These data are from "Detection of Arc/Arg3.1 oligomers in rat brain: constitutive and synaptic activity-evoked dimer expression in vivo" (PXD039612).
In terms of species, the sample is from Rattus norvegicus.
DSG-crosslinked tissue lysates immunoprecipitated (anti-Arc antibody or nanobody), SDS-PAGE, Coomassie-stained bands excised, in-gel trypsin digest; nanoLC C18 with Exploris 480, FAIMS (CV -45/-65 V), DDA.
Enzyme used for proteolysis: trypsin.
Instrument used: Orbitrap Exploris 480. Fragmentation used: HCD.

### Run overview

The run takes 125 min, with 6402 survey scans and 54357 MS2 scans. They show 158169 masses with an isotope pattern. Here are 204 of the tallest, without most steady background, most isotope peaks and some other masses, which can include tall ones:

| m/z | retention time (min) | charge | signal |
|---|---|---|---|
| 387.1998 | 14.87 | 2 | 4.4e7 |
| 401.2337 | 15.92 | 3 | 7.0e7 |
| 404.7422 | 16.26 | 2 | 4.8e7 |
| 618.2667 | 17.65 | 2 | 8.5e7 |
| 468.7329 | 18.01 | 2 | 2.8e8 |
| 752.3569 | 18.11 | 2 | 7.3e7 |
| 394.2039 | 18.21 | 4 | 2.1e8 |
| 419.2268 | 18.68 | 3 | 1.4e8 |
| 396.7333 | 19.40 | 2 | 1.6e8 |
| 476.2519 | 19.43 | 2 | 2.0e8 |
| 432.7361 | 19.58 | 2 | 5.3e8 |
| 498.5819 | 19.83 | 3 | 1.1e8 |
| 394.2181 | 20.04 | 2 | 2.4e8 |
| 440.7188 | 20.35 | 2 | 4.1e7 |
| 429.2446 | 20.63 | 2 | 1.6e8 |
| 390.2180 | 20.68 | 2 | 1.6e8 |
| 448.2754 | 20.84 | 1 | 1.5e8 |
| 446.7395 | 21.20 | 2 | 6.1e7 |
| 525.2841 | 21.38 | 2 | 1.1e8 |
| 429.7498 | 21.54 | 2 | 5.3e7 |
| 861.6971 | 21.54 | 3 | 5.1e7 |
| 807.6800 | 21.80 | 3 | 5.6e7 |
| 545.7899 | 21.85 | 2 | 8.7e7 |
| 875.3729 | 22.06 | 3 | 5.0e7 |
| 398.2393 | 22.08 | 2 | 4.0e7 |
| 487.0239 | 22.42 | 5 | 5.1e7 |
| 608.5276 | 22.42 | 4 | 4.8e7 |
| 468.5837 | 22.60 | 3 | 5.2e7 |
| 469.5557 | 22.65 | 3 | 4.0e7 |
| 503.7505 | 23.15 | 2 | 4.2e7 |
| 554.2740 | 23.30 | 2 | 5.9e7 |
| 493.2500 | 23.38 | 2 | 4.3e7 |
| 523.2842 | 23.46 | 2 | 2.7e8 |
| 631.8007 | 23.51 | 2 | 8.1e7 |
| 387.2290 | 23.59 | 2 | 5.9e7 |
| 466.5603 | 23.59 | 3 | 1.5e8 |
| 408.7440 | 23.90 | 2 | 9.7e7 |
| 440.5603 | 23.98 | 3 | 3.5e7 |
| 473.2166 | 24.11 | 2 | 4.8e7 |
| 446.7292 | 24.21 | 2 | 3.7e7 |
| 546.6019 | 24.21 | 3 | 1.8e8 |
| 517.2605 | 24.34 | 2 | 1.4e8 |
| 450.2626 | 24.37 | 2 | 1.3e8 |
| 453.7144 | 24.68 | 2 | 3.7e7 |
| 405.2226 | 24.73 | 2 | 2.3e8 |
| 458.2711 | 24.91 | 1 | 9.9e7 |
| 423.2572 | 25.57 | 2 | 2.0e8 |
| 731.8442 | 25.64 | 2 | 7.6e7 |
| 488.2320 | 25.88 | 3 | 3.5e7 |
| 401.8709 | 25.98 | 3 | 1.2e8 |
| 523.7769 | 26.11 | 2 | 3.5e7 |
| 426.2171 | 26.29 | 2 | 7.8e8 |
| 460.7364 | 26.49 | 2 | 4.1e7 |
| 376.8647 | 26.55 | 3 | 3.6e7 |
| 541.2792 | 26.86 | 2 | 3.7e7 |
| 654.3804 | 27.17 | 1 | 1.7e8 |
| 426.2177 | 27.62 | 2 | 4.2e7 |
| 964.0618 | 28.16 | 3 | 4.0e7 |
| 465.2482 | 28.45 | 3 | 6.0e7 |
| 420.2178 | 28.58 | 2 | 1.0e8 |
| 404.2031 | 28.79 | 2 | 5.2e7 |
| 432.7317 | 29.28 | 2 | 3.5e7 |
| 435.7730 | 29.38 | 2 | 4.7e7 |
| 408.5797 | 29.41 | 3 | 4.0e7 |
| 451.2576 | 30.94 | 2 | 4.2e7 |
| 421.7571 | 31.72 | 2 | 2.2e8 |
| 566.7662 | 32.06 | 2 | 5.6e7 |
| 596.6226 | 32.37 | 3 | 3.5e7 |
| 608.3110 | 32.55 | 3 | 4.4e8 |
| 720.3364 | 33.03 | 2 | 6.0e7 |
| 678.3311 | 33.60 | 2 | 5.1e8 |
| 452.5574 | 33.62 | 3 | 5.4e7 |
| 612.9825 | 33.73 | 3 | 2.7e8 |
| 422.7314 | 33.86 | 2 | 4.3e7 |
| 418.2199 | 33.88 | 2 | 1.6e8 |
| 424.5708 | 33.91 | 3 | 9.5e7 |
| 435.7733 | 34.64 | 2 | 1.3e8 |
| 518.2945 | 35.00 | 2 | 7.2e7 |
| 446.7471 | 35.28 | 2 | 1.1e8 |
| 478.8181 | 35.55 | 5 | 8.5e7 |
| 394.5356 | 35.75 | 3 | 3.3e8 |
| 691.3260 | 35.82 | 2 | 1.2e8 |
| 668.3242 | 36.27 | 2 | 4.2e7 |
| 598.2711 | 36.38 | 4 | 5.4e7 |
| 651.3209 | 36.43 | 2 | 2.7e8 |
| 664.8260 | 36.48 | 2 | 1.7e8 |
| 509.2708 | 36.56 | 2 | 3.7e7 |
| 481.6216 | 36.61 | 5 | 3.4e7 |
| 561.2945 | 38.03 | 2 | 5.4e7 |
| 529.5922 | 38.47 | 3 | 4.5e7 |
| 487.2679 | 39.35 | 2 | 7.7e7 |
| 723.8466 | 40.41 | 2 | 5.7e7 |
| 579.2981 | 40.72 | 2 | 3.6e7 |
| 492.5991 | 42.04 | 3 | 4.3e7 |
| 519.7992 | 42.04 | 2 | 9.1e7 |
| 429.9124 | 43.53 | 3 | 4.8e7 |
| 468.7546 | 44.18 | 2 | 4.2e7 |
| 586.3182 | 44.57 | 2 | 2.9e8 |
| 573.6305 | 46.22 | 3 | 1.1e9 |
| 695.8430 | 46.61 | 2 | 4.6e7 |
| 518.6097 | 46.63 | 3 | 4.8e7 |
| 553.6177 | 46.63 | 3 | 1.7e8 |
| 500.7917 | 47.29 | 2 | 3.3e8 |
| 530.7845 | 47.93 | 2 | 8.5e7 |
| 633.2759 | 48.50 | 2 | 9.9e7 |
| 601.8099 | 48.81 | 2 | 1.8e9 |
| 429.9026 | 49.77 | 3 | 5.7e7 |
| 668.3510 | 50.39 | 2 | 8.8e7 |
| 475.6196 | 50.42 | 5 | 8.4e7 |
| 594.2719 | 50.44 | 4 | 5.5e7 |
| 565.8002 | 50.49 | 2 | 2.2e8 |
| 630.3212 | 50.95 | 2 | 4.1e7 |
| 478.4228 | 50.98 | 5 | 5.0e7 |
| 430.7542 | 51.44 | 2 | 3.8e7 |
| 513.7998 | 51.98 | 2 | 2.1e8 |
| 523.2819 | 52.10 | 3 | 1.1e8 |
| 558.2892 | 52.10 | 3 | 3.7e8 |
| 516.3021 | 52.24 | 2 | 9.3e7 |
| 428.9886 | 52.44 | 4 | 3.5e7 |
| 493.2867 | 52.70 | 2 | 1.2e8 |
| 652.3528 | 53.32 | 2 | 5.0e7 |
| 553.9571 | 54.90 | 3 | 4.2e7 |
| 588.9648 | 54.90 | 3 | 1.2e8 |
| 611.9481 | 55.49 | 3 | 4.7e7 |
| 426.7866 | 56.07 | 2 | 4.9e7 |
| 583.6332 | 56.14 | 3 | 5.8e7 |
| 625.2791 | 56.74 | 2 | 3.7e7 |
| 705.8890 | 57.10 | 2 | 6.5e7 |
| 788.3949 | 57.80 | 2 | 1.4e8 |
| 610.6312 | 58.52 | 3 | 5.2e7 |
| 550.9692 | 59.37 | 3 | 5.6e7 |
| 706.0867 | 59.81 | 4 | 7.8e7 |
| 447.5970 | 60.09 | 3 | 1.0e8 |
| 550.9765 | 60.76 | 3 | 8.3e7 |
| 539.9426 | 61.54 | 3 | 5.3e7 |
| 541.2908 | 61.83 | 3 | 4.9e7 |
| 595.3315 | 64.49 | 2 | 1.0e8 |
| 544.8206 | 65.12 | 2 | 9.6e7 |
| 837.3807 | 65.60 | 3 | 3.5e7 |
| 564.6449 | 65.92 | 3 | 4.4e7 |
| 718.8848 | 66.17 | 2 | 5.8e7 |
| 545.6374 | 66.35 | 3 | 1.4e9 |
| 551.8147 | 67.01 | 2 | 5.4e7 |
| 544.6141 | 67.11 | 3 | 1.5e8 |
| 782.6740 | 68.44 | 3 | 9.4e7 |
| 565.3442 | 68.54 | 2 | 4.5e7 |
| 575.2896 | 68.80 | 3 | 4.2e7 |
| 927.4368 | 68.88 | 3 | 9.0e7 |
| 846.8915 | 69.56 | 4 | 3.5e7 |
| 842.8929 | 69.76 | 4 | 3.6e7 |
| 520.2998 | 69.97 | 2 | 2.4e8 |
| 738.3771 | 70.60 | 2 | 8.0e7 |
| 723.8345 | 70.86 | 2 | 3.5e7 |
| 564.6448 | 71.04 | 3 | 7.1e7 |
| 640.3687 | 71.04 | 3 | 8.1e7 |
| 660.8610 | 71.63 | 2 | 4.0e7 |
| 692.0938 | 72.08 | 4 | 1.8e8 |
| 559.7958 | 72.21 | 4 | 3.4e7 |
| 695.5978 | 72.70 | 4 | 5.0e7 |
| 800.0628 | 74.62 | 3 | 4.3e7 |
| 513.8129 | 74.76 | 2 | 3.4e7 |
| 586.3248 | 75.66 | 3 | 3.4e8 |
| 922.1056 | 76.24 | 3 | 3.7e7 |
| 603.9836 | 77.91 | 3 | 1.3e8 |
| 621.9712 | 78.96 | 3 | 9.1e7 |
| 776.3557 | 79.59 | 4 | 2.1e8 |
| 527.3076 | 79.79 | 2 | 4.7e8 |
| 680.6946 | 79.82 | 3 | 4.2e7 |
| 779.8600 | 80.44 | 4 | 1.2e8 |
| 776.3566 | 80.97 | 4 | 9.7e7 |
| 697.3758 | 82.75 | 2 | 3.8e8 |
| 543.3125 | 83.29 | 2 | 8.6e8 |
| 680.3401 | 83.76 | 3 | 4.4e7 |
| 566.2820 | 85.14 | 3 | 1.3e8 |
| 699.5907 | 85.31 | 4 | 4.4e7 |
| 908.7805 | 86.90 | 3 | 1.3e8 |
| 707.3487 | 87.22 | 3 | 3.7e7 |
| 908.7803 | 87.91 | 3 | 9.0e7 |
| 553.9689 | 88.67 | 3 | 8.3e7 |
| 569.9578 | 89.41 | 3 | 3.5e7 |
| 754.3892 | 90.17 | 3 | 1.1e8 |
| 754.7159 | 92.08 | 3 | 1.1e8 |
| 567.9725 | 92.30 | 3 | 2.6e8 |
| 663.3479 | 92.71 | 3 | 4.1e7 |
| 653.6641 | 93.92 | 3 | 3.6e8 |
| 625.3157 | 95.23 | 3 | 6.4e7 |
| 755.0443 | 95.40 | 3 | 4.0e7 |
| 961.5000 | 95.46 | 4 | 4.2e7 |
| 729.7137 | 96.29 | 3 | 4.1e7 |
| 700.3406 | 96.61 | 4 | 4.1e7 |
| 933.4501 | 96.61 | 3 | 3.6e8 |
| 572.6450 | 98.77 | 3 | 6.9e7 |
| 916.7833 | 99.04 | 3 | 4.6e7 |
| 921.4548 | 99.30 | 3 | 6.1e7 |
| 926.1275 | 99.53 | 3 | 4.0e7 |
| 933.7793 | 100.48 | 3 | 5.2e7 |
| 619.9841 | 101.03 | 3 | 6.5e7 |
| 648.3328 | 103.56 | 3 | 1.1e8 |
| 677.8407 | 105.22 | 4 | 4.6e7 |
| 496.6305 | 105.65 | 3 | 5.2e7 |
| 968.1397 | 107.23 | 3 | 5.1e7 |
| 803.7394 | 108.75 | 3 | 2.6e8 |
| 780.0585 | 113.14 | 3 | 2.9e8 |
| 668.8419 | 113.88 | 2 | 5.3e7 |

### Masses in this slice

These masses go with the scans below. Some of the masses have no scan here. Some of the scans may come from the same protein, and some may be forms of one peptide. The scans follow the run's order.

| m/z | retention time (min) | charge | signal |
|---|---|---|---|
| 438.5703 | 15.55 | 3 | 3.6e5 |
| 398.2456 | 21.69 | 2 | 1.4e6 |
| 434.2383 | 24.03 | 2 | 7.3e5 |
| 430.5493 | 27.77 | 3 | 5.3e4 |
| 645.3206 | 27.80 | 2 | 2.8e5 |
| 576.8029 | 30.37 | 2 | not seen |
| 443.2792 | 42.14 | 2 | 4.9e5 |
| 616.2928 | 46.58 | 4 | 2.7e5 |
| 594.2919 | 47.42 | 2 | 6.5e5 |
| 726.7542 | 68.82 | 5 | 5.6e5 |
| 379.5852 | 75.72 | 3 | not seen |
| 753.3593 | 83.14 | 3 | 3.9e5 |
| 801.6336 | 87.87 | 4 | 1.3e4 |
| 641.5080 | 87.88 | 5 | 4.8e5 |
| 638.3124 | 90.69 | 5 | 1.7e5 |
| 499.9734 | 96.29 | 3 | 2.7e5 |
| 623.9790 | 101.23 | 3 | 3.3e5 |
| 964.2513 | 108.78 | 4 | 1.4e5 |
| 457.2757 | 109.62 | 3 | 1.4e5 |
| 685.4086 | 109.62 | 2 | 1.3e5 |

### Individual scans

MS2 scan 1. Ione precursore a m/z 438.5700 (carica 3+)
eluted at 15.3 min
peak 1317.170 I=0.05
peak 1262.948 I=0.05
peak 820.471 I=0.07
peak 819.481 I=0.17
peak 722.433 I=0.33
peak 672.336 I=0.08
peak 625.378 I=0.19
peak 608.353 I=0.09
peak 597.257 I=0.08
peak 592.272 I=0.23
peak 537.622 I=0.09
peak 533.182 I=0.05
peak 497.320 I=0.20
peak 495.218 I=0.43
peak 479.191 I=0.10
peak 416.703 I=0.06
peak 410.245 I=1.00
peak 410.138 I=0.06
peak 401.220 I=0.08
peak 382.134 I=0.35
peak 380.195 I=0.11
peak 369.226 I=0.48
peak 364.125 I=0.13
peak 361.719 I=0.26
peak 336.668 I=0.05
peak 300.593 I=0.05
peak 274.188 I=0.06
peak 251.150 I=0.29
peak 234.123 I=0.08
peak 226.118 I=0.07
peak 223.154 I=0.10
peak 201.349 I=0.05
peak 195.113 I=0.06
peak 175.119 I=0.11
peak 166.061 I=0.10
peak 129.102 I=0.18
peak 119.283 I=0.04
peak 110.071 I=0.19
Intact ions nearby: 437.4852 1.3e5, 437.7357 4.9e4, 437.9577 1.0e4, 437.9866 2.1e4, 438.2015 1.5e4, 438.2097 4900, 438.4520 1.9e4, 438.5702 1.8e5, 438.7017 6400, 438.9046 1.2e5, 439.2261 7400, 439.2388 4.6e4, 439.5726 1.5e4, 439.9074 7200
Ranked matches:
1. LHEDPPQKPPR	almost certain, 99%
From: Ankyrin repeat and sterile alpha motif domain-containing protein 1B (Anks1b, P0C6S7)
Identified fragments: 175.119 is y1, 369.226 is y3, 497.320 is y4, 625.378 is y5, 722.433 is y6, 361.719 is y6++, 819.481 is y7, 410.245 is y7++, 251.150 is b2, 380.195 is b3, 495.218 is b4, 592.272 is b5, 608.353 is y5-NH3, 223.154 is a2, 195.113 is internal-PP, 226.118 is internal-PQ, 364.125 is internal-HED-H2O, 382.134 is internal-HED, 479.191 is internal-HEDP, 110.071 is immonium H

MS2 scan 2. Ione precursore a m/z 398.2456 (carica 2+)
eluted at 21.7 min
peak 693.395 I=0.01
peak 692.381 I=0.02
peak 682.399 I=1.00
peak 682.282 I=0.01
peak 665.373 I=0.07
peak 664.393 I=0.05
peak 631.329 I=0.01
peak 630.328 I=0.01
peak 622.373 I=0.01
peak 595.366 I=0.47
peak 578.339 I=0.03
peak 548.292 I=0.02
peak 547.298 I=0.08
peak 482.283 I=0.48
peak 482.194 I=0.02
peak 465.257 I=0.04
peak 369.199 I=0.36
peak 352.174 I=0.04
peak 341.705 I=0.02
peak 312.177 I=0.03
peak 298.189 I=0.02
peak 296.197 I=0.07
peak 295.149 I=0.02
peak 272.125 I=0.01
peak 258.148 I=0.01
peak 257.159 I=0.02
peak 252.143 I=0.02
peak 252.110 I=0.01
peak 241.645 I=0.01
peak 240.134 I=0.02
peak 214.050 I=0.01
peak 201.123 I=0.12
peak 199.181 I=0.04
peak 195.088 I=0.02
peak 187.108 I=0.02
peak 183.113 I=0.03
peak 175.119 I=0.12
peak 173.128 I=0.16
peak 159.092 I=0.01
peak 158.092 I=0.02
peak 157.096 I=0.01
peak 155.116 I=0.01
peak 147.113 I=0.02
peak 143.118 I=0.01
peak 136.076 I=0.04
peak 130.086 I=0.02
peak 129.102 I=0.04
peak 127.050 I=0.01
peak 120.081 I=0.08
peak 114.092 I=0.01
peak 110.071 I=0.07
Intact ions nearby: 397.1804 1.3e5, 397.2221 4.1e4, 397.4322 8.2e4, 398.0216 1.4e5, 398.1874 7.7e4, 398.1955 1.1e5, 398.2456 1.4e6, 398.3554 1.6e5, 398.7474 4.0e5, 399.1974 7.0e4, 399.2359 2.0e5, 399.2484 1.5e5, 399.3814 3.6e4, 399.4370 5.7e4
Ranked matches:
1. ISLIGHR	almost certain, 99%
From: Ankyrin repeat and sterile alpha motif domain-containing protein 1B (Anks1b, P0C6S7)
Identified fragments: 175.119 is y1, 312.177 is y2, 369.199 is y3, 482.283 is y4, 241.645 is y4++, 595.366 is y5, 298.189 is y5++, 682.399 is y6, 341.705 is y6++, 201.123 is b2, 158.092 is y1-NH3, 295.149 is y2-NH3, 352.174 is y3-NH3, 465.257 is y4-NH3, 578.339 is y5-NH3, 664.393 is y6-H2O, 665.373 is y6-NH3, 183.113 is b2-H2O, 296.197 is b3-H2O, 173.128 is a2, 195.088 is internal-GH, 110.071 is immonium H

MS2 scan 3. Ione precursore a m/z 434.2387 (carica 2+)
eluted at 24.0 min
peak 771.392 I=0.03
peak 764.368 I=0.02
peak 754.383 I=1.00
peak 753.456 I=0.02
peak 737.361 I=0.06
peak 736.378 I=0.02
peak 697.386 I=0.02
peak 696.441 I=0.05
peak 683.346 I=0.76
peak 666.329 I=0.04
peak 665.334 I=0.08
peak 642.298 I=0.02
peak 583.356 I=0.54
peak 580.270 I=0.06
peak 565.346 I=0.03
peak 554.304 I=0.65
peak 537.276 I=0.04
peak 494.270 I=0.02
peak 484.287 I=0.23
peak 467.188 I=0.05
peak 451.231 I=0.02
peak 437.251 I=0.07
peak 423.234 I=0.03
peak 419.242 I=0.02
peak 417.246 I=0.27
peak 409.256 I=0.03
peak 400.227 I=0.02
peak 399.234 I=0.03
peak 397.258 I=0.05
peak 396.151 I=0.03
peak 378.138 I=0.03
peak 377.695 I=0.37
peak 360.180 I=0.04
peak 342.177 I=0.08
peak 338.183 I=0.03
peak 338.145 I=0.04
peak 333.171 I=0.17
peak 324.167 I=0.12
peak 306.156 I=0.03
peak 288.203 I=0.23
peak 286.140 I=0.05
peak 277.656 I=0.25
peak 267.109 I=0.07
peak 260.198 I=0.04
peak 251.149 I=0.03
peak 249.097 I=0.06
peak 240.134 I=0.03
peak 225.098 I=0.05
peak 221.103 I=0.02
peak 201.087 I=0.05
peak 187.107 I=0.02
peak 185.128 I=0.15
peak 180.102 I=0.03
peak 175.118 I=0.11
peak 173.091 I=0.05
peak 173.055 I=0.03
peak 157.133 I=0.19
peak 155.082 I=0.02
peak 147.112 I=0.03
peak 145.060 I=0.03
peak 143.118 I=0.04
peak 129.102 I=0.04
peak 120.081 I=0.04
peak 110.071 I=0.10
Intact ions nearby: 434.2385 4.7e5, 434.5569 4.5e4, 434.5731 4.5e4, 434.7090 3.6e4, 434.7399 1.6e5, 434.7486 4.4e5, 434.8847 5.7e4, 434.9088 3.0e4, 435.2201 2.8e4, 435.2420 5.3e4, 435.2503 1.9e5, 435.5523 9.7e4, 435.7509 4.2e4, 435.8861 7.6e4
Ranked matches:
1. IAEHEIR	almost certain, 99%
From: Ankyrin repeat and sterile alpha motif domain-containing protein 1B (Anks1b, P0C6S7)
Identified fragments: 175.118 is y1, 288.203 is y2, 417.246 is y3, 554.304 is y4, 277.656 is y4++, 683.346 is y5, 342.177 is y5++, 754.383 is y6, 377.695 is y6++, 185.128 is b2, 451.231 is b4, 580.270 is b5, 399.234 is y3-H2O, 537.276 is y4-NH3, 665.334 is y5-H2O, 333.171 is y5-H2O++, 736.378 is y6-H2O, 737.361 is y6-NH3, 157.133 is a2, 423.234 is a4, 173.091 is internal-AE-CO, 201.087 is internal-AE, 249.097 is internal-EH-H2O, 267.109 is internal-EH, 338.145 is internal-AEH, 378.138 is internal-EHE-H2O, 396.151 is internal-EHE, 467.188 is internal-AEHE, 110.071 is immonium H

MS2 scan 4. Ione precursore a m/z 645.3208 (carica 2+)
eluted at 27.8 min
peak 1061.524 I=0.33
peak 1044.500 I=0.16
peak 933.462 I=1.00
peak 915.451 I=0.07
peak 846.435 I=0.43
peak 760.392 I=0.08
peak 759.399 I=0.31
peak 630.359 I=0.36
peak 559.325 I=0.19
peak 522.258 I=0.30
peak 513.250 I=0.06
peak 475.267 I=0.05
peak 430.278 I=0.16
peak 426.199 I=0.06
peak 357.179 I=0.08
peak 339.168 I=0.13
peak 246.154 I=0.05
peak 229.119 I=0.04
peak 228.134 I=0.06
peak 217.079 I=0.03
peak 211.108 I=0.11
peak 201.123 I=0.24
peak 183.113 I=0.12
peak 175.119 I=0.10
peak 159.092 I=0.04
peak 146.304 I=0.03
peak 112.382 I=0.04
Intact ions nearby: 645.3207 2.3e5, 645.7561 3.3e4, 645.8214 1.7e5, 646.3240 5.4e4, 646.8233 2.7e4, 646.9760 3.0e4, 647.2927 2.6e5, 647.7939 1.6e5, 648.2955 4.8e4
Ranked matches:
1. EVQSSEAEALAR	almost certain, 99%
From: DIRAS family GTPase 2 (Diras2, A0A8I5ZKR8)
Identified fragments: 175.119 is y1, 246.154 is y2, 430.278 is y4, 559.325 is y5, 630.359 is y6, 759.399 is y7, 846.435 is y8, 933.462 is y9, 1061.524 is y10, 229.119 is b2, 357.179 is b3, 1044.500 is b10, 915.451 is y9-H2O, 522.258 is y10-H2O++, 211.108 is b2-H2O, 339.168 is b3-H2O, 426.199 is b4-H2O, 201.123 is a2, 228.134 is internal-VQ

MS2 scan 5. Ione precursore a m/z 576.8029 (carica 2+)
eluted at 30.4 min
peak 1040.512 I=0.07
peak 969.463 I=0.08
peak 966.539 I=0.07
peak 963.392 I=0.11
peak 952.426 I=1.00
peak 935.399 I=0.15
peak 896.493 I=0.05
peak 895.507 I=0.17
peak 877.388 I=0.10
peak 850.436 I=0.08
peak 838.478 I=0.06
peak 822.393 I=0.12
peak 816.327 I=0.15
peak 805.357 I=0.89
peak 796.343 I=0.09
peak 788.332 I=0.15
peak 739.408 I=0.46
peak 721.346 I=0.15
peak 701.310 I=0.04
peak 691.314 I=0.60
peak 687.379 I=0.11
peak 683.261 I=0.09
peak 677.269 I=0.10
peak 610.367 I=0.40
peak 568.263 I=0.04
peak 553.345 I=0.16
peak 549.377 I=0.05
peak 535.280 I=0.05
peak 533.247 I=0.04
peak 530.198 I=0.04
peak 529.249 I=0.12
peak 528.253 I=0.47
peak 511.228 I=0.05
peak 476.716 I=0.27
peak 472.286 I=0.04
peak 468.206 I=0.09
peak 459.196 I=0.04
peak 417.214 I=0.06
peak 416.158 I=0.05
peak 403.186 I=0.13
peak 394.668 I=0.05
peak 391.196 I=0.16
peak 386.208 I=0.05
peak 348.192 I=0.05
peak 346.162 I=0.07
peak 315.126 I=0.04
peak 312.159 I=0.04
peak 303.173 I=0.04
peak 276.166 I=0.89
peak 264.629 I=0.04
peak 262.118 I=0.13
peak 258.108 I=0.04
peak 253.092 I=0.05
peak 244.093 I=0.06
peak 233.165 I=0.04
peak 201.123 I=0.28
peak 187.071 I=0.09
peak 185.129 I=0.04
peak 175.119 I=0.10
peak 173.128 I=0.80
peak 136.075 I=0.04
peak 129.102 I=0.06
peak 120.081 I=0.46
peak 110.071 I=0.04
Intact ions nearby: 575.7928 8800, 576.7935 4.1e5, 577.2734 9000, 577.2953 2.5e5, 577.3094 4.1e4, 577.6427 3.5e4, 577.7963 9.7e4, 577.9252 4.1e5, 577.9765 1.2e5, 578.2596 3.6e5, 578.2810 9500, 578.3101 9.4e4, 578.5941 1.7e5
Ranked matches:
1. GEAGVEGPPLAR	highly likely, 90%
From: Caskin-1 (Caskin1, Q8VHK2)
Identified fragments: 175.119 is y1, 553.345 is y5, 610.367 is y6, 739.408 is y7, 838.478 is y8, 895.507 is y9, 966.539 is y10, 187.071 is b2, 258.108 is b3, 315.126 is b4

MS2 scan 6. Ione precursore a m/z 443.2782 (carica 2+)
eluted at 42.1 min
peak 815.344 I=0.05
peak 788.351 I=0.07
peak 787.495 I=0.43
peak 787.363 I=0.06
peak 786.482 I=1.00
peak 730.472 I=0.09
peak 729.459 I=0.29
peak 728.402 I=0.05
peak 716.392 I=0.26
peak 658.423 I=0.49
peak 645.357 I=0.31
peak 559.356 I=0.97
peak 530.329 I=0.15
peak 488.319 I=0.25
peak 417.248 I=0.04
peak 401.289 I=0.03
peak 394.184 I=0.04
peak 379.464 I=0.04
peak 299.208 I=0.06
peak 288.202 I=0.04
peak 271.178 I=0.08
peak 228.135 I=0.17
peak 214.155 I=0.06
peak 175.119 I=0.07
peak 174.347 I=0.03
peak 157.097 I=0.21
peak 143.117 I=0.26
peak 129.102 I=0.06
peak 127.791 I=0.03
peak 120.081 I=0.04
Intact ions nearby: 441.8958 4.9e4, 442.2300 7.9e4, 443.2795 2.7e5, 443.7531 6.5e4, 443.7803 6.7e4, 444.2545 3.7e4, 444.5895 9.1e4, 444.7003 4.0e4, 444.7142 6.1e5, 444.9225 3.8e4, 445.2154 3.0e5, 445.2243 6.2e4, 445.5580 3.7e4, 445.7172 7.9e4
Ranked matches:
1. VGAVASLIR	almost certain, 99%
From: Carboxypeptidase Q (Cpq, Q6IRK9)
Identified fragments: 175.119 is y1, 288.202 is y2, 401.289 is y3, 488.319 is y4, 559.356 is y5, 658.423 is y6, 729.459 is y7, 786.482 is y8, 157.097 is b2, 228.135 is b3, 271.178 is y2-NH3, 129.102 is a2

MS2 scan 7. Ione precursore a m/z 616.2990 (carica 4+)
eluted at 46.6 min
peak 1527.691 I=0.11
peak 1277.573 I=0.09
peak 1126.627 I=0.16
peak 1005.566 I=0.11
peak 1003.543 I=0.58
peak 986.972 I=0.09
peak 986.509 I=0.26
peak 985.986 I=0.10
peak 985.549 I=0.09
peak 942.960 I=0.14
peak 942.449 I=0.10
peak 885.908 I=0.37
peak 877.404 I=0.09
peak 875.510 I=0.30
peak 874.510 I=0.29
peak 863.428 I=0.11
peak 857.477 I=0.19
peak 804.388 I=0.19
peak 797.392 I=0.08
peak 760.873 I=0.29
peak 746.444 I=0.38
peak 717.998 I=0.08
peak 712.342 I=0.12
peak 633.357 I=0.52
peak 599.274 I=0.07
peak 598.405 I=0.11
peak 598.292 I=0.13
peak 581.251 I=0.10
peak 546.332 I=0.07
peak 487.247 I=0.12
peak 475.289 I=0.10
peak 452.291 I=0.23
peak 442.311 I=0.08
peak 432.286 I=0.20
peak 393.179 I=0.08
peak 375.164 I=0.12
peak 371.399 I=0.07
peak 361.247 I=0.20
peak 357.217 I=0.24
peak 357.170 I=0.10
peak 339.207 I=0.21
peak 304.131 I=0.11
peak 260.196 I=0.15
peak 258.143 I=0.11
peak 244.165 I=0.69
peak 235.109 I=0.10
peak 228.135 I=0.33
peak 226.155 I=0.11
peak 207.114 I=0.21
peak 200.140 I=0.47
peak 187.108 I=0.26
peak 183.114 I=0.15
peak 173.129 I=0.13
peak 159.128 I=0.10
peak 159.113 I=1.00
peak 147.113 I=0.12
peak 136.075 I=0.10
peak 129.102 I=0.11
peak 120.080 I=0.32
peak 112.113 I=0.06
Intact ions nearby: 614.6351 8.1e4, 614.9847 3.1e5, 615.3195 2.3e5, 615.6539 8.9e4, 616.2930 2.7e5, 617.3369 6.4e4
Ranked matches:
1. SVASFSIYSPHTGHQGYQDGVPK	highly likely, 90%
From: Carboxypeptidase Q (Cpq, Q6IRK9)
Identified fragments: 147.113 is y1, 244.165 is y2, 863.428 is y8, 712.342 is y13++, 760.873 is y14++, 804.388 is y15++, 885.908 is y16++, 985.986 is y18++, 187.108 is b2, 258.143 is b3, 942.449 is b9, 129.102 is y1-H2O, 226.155 is y2-H2O, 487.247 is y9-H2O++, 877.404 is y16-NH3++, 159.113 is a2, 393.179 is internal-ASFS, 120.080 is immonium F, 136.075 is immonium Y

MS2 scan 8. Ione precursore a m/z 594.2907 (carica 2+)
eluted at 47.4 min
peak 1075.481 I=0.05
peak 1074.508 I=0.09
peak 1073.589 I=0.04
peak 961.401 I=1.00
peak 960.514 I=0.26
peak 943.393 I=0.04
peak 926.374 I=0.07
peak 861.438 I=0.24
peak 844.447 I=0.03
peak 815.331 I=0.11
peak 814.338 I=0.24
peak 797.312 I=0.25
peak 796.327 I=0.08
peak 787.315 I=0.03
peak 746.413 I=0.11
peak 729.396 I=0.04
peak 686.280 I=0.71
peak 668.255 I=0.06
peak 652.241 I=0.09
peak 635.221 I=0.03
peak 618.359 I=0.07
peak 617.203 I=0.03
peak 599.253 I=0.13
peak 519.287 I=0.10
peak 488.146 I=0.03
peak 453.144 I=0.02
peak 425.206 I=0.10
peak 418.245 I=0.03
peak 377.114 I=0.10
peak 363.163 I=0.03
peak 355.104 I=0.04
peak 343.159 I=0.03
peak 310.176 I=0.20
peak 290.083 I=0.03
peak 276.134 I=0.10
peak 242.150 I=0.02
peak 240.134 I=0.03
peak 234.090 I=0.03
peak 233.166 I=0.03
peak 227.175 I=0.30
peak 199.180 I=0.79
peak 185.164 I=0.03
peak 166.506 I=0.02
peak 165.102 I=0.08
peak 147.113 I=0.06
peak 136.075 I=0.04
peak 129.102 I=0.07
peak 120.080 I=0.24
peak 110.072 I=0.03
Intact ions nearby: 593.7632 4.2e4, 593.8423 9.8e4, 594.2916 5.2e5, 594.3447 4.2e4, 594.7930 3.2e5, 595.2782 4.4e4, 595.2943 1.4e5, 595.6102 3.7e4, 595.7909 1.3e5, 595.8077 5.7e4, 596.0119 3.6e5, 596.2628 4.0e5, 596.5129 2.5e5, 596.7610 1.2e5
Ranked matches:
1. LIFQSC[Propionamide]DYK	highly likely, 90%
From: Ankyrin repeat and sterile alpha motif domain-containing protein 1B (Anks1b, P0C6S7)
Identified fragments: 147.113 is y1, 310.176 is y2, 425.206 is y3, 599.253 is y4, 686.280 is y5, 814.338 is y6, 961.401 is y7, 227.175 is b2, 129.102 is y1-H2O, 796.327 is y6-H2O, 797.312 is y6-NH3, 943.393 is y7-H2O, 199.180 is a2, 276.134 is internal-FQ, 290.083 is internal-C[Propionamide]D, 377.114 is internal-SC[Propionamide]D, 453.144 is internal-C[Propionamide]DY, 120.080 is immonium F, 136.075 is immonium Y

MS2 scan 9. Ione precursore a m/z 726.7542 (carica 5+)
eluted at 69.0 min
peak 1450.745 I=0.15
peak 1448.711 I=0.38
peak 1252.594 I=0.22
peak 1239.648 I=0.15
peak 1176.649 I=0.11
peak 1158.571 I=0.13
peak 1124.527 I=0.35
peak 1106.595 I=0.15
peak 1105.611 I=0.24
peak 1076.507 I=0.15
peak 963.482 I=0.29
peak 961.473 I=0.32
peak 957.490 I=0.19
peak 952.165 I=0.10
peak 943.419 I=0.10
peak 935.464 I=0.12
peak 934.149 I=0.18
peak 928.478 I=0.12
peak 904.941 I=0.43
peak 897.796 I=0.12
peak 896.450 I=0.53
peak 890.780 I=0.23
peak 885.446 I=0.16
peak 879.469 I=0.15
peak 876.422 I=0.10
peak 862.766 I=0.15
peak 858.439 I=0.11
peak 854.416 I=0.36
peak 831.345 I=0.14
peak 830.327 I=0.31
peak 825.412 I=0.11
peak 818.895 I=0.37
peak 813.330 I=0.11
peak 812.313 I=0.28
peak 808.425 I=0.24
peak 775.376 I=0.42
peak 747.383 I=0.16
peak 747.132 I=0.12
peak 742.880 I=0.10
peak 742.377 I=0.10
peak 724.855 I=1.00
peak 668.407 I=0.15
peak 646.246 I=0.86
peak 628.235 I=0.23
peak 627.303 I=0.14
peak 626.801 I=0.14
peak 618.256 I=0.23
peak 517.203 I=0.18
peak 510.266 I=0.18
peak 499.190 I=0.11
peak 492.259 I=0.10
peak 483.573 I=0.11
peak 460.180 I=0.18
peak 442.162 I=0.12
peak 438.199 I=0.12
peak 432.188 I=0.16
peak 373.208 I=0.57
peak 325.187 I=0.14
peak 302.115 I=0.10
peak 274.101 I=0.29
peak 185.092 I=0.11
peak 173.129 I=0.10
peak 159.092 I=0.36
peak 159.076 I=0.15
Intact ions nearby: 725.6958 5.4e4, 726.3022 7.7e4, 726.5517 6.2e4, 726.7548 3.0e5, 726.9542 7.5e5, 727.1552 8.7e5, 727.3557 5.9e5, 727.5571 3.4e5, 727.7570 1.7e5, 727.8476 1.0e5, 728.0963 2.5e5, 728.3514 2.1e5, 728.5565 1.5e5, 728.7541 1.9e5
Ranked matches:
1. TGDWGEPSITLRPPNEATASTPVQYWQHHPEK	almost certain, 99%
From: Ankyrin repeat and sterile alpha motif domain-containing protein 1B (Anks1b, P0C6S7)
Identified fragments: 373.208 is y3, 510.266 is y4, 775.376 is y6, 961.473 is y7, 1124.527 is y8, 1252.594 is y9, 626.801 is y9++, 1448.711 is y11, 724.855 is y11++, 483.573 is y11+++, 818.895 is y13++, 854.416 is y14++, 904.941 is y15++, 627.303 is y16+++, 862.766 is y22+++, 896.450 is y23+++, 934.149 is y24+++, 159.076 is b2, 274.101 is b3, 460.180 is b4, 517.203 is b5, 646.246 is b6, 830.327 is b8, 943.419 is b9, 492.259 is y4-H2O, 499.190 is b5-H2O, 628.235 is b6-H2O, 812.313 is b8-H2O, 432.188 is a4, 618.256 is a6, 185.092 is internal-PS, 302.115 is internal-DW, 325.187 is internal-PVQ, 438.199 is internal-PPNE, 668.407 is internal-PSITLR, 159.092 is immonium W

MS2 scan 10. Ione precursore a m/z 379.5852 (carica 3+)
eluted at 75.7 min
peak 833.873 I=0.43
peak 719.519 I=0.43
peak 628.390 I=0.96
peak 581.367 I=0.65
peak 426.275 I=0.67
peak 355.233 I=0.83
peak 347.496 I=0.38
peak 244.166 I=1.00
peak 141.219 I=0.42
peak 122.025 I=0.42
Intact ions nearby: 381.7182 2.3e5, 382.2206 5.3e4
Ranked matches:
1. ILQAIQLLPK	highly likely, 90%
From: Ankyrin repeat and sterile alpha motif domain-containing protein 1B (Anks1b, P0C6S7)
Identified fragments: 244.166 is y2, 355.233 is b3, 426.275 is b4, 581.367 is y5-NH3

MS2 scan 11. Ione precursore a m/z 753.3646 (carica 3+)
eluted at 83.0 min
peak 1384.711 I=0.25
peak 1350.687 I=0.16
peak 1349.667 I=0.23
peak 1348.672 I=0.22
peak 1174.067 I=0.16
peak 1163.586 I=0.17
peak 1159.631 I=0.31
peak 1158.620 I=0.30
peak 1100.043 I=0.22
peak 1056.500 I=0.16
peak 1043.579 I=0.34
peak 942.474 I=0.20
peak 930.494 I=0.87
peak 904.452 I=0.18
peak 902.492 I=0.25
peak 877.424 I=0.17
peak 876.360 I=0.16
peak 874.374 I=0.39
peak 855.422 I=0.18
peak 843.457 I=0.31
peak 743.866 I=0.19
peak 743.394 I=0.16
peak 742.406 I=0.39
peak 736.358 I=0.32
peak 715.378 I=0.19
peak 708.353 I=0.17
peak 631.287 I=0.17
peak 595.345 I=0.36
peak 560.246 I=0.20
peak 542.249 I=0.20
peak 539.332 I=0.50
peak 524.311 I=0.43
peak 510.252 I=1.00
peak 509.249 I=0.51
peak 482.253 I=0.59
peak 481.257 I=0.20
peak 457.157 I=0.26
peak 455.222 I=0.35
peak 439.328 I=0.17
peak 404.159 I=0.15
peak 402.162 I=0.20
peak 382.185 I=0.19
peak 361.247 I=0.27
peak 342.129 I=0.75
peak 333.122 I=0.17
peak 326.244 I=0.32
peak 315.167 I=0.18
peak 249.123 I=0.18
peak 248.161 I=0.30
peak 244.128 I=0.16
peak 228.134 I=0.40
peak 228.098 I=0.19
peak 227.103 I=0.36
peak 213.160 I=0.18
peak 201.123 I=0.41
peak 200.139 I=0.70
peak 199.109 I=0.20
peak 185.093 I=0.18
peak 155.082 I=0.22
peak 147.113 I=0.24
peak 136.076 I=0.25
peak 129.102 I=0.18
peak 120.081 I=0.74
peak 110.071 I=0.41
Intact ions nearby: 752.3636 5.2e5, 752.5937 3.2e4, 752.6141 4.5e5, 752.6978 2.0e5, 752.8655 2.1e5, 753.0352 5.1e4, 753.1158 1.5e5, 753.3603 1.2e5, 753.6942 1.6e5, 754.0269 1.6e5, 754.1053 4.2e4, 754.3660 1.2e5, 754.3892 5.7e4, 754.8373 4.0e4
Ranked matches:
1. NISC[Propionamide]AAQDPEDLSTFAYITK	about even, 40%
From: Ankyrin repeat and sterile alpha motif domain-containing protein 1B (Anks1b, P0C6S7), if the peptide is right
Identified fragments: 147.113 is y1, 248.161 is y2, 361.247 is y3, 524.311 is y4, 595.345 is y5, 742.406 is y6, 843.457 is y7, 930.494 is y8, 1043.579 is y9, 1158.620 is y10, 1384.711 is y12, 228.134 is b2, 315.167 is b3, 560.246 is b5, 631.287 is b6, 874.374 is b8, 129.102 is y1-H2O, 200.139 is a2, 333.122 is internal-SC[Propionamide]A, 342.129 is internal-DPE, 404.159 is internal-SC[Propionamide]AA, 457.157 is internal-DPED, 542.249 is internal-PEDLS, 120.081 is immonium F, 136.076 is immonium Y, 1159.631 is y10 iso1

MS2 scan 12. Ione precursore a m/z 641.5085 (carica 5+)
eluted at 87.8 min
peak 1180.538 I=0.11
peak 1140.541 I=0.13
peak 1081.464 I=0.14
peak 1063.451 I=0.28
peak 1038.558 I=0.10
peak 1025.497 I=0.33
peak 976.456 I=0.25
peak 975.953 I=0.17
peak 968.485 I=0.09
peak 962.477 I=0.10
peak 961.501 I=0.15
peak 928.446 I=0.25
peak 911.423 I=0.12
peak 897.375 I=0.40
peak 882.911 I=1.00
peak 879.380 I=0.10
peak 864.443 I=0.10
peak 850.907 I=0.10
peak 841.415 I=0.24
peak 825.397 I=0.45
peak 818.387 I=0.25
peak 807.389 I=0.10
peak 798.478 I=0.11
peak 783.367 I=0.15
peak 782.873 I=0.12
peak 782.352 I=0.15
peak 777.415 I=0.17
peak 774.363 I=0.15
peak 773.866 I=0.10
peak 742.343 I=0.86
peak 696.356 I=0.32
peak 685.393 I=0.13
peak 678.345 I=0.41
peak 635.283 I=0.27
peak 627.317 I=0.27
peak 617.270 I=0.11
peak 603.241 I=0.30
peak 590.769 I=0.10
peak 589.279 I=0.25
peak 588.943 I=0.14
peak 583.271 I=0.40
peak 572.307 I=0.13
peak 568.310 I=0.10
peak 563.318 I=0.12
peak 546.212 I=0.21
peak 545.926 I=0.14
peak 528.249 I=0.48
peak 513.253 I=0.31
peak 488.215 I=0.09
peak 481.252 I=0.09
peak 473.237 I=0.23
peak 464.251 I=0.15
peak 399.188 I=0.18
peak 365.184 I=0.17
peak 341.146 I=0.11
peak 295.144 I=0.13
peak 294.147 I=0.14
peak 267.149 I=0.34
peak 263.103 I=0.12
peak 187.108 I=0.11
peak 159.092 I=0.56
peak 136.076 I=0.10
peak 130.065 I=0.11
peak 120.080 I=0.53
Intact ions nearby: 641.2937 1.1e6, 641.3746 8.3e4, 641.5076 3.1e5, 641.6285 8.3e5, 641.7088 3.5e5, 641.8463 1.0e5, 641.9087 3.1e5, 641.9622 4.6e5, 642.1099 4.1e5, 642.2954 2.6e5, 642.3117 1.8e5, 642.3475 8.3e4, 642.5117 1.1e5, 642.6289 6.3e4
Ranked matches:
1. M[Oxidation]RPIGHDGYHPTSVAEWLDSIELGDYTK	highly likely, 90%
From: Ankyrin repeat and sterile alpha motif domain-containing protein 1B (Anks1b, P0C6S7)
Identified fragments: 583.271 is y5, 696.356 is y6, 825.397 is y7, 1140.541 is y10, 627.317 is y11++, 1180.538 is b10, 590.769 is b10++, 782.873 is b14++, 818.387 is b15++, 545.926 is b15+++, 882.911 is b16++, 588.943 is b16+++, 975.953 is b17++, 678.345 is y6-H2O, 807.389 is y7-H2O, 773.866 is b14-H2O++, 774.363 is b14-NH3++, 187.108 is internal-SV, 136.076 is immonium Y, 159.092 is immonium W, 589.279 is b16+++ iso1, 976.456 is b17++ iso1
Apparently also in the isolation window: FFGPGEFDPSVDVYAM[Oxidation]K/3 at m/z 641.29, with 294.147 is y2, 295.144 is b2, 365.184 is y3, 528.249 is y4, 635.283 is b6, 742.343 is y6, 782.352 is b7, 841.415 is y7, 897.375 is b8, 928.446 is y8, 1025.497 is y9, 1081.464 is b10

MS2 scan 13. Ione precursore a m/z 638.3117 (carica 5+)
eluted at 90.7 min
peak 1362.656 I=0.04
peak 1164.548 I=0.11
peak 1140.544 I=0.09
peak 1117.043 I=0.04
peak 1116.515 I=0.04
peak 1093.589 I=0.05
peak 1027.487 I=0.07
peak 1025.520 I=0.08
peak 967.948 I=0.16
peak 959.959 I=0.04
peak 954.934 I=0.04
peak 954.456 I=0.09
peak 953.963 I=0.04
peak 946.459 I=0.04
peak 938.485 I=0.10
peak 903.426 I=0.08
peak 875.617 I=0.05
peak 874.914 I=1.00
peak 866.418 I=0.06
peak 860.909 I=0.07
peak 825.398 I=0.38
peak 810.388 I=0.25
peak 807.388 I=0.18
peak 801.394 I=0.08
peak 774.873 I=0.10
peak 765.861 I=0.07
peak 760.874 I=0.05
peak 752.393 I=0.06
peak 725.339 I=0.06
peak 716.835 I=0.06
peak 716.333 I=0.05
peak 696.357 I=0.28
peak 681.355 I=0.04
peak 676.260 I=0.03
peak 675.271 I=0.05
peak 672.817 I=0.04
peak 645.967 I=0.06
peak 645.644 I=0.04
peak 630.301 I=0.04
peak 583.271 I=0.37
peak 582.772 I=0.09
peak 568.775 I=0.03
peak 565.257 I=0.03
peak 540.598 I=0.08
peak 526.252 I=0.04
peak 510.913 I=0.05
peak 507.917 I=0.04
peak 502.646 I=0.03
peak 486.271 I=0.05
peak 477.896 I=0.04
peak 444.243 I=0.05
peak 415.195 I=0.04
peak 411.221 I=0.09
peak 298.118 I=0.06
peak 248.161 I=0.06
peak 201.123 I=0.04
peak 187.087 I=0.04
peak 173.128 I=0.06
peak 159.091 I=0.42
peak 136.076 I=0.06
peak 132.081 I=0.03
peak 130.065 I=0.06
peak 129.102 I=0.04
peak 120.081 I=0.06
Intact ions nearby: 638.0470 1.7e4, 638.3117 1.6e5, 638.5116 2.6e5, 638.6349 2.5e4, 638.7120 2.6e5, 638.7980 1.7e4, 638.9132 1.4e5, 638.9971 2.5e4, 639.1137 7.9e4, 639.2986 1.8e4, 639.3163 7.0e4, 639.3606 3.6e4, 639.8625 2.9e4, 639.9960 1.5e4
Compared with scan 12, the neutral mass is about 15.98 Da lighter. Recurring here: that scan's y5, y6, y7 and y10. Shifted by that mass, divided by the ion's charge: that scan's b10 to 1164.548, b10++ to 582.772, b14++ to 774.873, b15++ to 810.388, b15+++ to 540.598.
Ranked matches:
1. MRPIGHDGYHPTSVAEWLDSIELGDYTK	almost certain, 99%
From: Ankyrin repeat and sterile alpha motif domain-containing protein 1B (Anks1b, P0C6S7)
Identified fragments: 248.161 is y2, 411.221 is y3, 526.252 is y4, 583.271 is y5, 696.357 is y6, 825.398 is y7, 938.485 is y8, 1025.520 is y9, 1140.544 is y10, 807.388 is b7, 1027.487 is b9, 1164.548 is b10, 582.772 is b10++, 1362.656 is b12, 725.339 is b13++, 774.873 is b14++, 810.388 is b15++, 540.598 is b15+++, 874.914 is b16++, 967.948 is b17++, 645.644 is b17+++, 129.102 is y1-H2O, 565.257 is y5-H2O, 860.909 is y15-H2O++, 672.817 is b12-H2O++, 716.333 is b13-H2O++, 716.835 is b13-NH3++, 765.861 is b14-H2O++, 801.394 is b15-H2O++, 1116.515 is b20-H2O++, 173.128 is internal-SI-CO, 201.123 is internal-SI, 415.195 is internal-WLD, 136.076 is immonium Y, 159.091 is immonium W

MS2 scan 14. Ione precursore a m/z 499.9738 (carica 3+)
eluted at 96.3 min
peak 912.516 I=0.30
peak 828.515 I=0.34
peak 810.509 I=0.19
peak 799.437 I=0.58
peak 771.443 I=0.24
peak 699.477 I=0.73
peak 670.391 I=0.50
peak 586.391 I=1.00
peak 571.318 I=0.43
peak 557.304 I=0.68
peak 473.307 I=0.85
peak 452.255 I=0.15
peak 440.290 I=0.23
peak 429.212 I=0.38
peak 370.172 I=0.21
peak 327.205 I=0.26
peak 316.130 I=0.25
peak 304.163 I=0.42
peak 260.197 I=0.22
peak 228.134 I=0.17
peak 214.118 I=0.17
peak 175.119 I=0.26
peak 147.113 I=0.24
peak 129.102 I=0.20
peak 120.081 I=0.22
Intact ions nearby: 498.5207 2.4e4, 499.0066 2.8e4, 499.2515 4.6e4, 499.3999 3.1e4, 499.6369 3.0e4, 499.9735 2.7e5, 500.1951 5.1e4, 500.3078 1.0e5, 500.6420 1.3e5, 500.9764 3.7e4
Ranked matches:
1. KIWELELINVLK	almost certain, 99%
From: Ankyrin repeat and sterile alpha motif domain-containing protein 1B (Anks1b, P0C6S7)
Identified fragments: 147.113 is y1, 260.197 is y2, 473.307 is y4, 586.391 is y5, 699.477 is y6, 828.515 is y7, 557.304 is b4, 670.391 is b5, 799.437 is b6, 912.516 is b7, 129.102 is y1-H2O, 810.509 is y7-H2O, 771.443 is a6, 214.118 is internal-NV, 228.134 is internal-IN, 316.130 is internal-WE, 429.212 is internal-IWE

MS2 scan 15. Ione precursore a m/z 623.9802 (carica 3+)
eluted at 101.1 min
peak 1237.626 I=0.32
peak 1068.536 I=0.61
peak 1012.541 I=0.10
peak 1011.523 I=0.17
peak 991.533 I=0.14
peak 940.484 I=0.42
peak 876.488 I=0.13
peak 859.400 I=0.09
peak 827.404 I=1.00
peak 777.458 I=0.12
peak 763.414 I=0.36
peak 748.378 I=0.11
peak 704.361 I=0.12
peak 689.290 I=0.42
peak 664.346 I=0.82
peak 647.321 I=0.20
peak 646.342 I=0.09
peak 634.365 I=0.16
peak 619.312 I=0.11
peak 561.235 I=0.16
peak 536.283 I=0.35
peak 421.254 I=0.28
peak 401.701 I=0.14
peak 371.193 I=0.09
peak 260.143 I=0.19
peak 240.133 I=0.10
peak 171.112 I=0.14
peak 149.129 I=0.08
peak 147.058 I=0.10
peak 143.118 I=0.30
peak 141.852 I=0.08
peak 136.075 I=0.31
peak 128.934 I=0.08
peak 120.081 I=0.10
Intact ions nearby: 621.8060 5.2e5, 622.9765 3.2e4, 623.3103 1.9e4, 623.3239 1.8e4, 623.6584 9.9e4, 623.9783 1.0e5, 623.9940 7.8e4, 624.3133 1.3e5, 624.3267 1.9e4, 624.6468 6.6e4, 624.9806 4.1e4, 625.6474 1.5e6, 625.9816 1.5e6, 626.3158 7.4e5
Ranked matches: unknown

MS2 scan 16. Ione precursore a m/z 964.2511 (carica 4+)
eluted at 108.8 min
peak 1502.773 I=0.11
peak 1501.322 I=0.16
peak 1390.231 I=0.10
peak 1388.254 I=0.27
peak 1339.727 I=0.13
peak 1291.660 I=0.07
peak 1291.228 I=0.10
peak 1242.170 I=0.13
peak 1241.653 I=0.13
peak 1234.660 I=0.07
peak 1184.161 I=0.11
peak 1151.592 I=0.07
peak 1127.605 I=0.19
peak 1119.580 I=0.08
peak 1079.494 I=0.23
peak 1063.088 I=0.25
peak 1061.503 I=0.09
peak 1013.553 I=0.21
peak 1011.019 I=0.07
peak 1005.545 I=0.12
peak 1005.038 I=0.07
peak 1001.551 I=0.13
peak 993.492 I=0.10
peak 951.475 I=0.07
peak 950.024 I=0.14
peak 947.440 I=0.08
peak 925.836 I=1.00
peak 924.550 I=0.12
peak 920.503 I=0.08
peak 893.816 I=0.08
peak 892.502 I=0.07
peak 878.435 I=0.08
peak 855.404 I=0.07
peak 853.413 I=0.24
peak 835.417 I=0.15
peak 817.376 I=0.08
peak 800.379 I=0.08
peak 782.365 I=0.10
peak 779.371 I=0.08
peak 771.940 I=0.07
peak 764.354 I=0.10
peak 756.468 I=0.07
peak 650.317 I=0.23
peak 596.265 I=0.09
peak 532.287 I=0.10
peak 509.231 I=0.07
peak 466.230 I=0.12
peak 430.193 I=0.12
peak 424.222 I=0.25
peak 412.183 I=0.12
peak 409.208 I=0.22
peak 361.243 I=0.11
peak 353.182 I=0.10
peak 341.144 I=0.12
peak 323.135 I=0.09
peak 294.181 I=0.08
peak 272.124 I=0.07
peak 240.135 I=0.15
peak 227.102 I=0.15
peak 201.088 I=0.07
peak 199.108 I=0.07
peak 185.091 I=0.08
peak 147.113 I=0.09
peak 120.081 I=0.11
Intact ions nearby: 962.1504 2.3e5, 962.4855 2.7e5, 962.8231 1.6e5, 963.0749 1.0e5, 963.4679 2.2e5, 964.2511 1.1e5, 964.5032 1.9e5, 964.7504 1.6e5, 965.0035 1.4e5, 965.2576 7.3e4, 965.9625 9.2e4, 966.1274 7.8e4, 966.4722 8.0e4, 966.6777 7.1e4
Ranked matches:
1. EAASAPSPAAPEPPVDIEVQDLEEFALRPAPQGITIK	highly likely, 90%
From: Tubby protein homolog (Tub, O88808)
Identified fragments: 147.113 is y1, 361.243 is y3, 756.468 is y7, 924.550 is y9, 1013.553 is y18++, 1063.088 is y19++, 1127.605 is y20++, 1184.161 is y21++, 1241.653 is y22++, 1339.727 is y24++, 1388.254 is y25++, 925.836 is y25+++, 1501.322 is y27++, 201.088 is b2, 272.124 is b3, 430.193 is b5, 782.365 is b9, 853.413 is b10, 1079.494 is b12, 1005.038 is y18-NH3++, 341.144 is b4-H2O, 412.183 is b5-H2O, 509.231 is b6-H2O, 596.265 is b7-H2O, 764.354 is b9-H2O, 1061.503 is b12-H2O, 185.091 is internal-PS, 199.108 is internal-PE-CO, 227.102 is internal-PE, 240.135 is internal-PAA, 294.181 is internal-PPV, 353.182 is internal-APSP, 409.208 is internal-PPVD, 424.222 is internal-PSPAA, 466.230 is internal-PAAPE, 120.081 is immonium F, 1005.545 is y18-NH3++ iso1

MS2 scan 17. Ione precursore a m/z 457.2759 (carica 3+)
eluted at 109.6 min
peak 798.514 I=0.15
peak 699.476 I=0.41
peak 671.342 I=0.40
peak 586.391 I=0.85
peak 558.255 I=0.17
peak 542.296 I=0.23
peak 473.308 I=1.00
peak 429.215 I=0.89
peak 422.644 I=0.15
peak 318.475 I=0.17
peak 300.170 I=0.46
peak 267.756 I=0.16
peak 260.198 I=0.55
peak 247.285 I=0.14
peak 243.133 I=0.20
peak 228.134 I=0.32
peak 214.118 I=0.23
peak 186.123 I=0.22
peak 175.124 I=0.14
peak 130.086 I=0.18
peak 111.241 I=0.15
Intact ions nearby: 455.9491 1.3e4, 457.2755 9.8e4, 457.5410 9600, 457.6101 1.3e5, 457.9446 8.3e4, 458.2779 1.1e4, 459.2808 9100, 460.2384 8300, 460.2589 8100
Against scan 14, the neutral mass is about 128.09 Da lighter. The peaks in common include scan 14's y2, y4, y5 and y6. Shifted by that mass: that scan's b4 to 429.215 (b3 here), b5 to 542.296 (b4 here), b6 to 671.342 (b5 here).
Ranked matches:
1. IWELELINVLK	almost certain, 99%
From: Ankyrin repeat and sterile alpha motif domain-containing protein 1B (Anks1b, P0C6S7)
Identified fragments: 260.198 is y2, 473.308 is y4, 586.391 is y5, 699.476 is y6, 300.170 is b2, 429.215 is b3, 542.296 is b4, 671.342 is b5, 130.086 is y1-NH3, 186.123 is internal-NV-CO, 214.118 is internal-NV, 228.134 is internal-IN, 243.133 is internal-EL, 558.255 is internal-WELE

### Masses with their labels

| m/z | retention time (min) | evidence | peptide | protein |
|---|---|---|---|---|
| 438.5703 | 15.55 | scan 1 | LHEDPPQKPPR | Anks1b |
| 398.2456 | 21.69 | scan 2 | ISLIGHR | Anks1b |
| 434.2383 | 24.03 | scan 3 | IAEHEIR | Anks1b |
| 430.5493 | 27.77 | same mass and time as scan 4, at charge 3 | EVQSSEAEALAR | Diras2 |
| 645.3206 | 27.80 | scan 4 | EVQSSEAEALAR | Diras2 |
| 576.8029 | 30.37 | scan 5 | GEAGVEGPPLAR | Caskin1 |
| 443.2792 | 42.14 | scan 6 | VGAVASLIR | Cpq |
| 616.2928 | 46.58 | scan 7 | SVASFSIYSPHTGHQGYQDGVPK | Cpq |
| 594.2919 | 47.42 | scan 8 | LIFQSC[Propionamide]DYK | Anks1b |
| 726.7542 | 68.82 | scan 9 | TGDWGEPSITLRPPNEATASTPVQYWQHHPEK | Anks1b |
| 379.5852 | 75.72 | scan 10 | ILQAIQLLPK | Anks1b |
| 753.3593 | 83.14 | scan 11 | NISC[Propionamide]AAQDPEDLSTFAYITK (only a guess) | Anks1b, if the peptide is right |
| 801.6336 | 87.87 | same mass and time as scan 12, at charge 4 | M[Oxidation]RPIGHDGYHPTSVAEWLDSIELGDYTK | Anks1b |
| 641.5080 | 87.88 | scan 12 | M[Oxidation]RPIGHDGYHPTSVAEWLDSIELGDYTK | Anks1b |
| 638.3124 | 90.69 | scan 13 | MRPIGHDGYHPTSVAEWLDSIELGDYTK | Anks1b |
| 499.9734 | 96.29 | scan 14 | KIWELELINVLK | Anks1b |
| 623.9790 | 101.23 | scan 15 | unassigned | - |
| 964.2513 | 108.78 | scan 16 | EAASAPSPAAPEPPVDIEVQDLEEFALRPAPQGITIK | Tub |
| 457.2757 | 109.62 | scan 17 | IWELELINVLK | Anks1b |
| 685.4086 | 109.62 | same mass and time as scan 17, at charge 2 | IWELELINVLK | Anks1b |

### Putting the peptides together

- Scans 1, 2, 3, 8, 9, 10, 12, 13, 14 and 17: 9 peptides of Ankyrin repeat and sterile alpha motif domain-containing protein 1B (Anks1b, P0C6S7). These scans cover residues 866-903, 918-936, 947-957, 1023-1063 and 1125-1131 of its 1260 residues. Scan 11 may belong here too.
- Scans 6 and 7: 2 peptides of Carboxypeptidase Q (Cpq, Q6IRK9). These scans cover residues 197-228 of its 472 residues.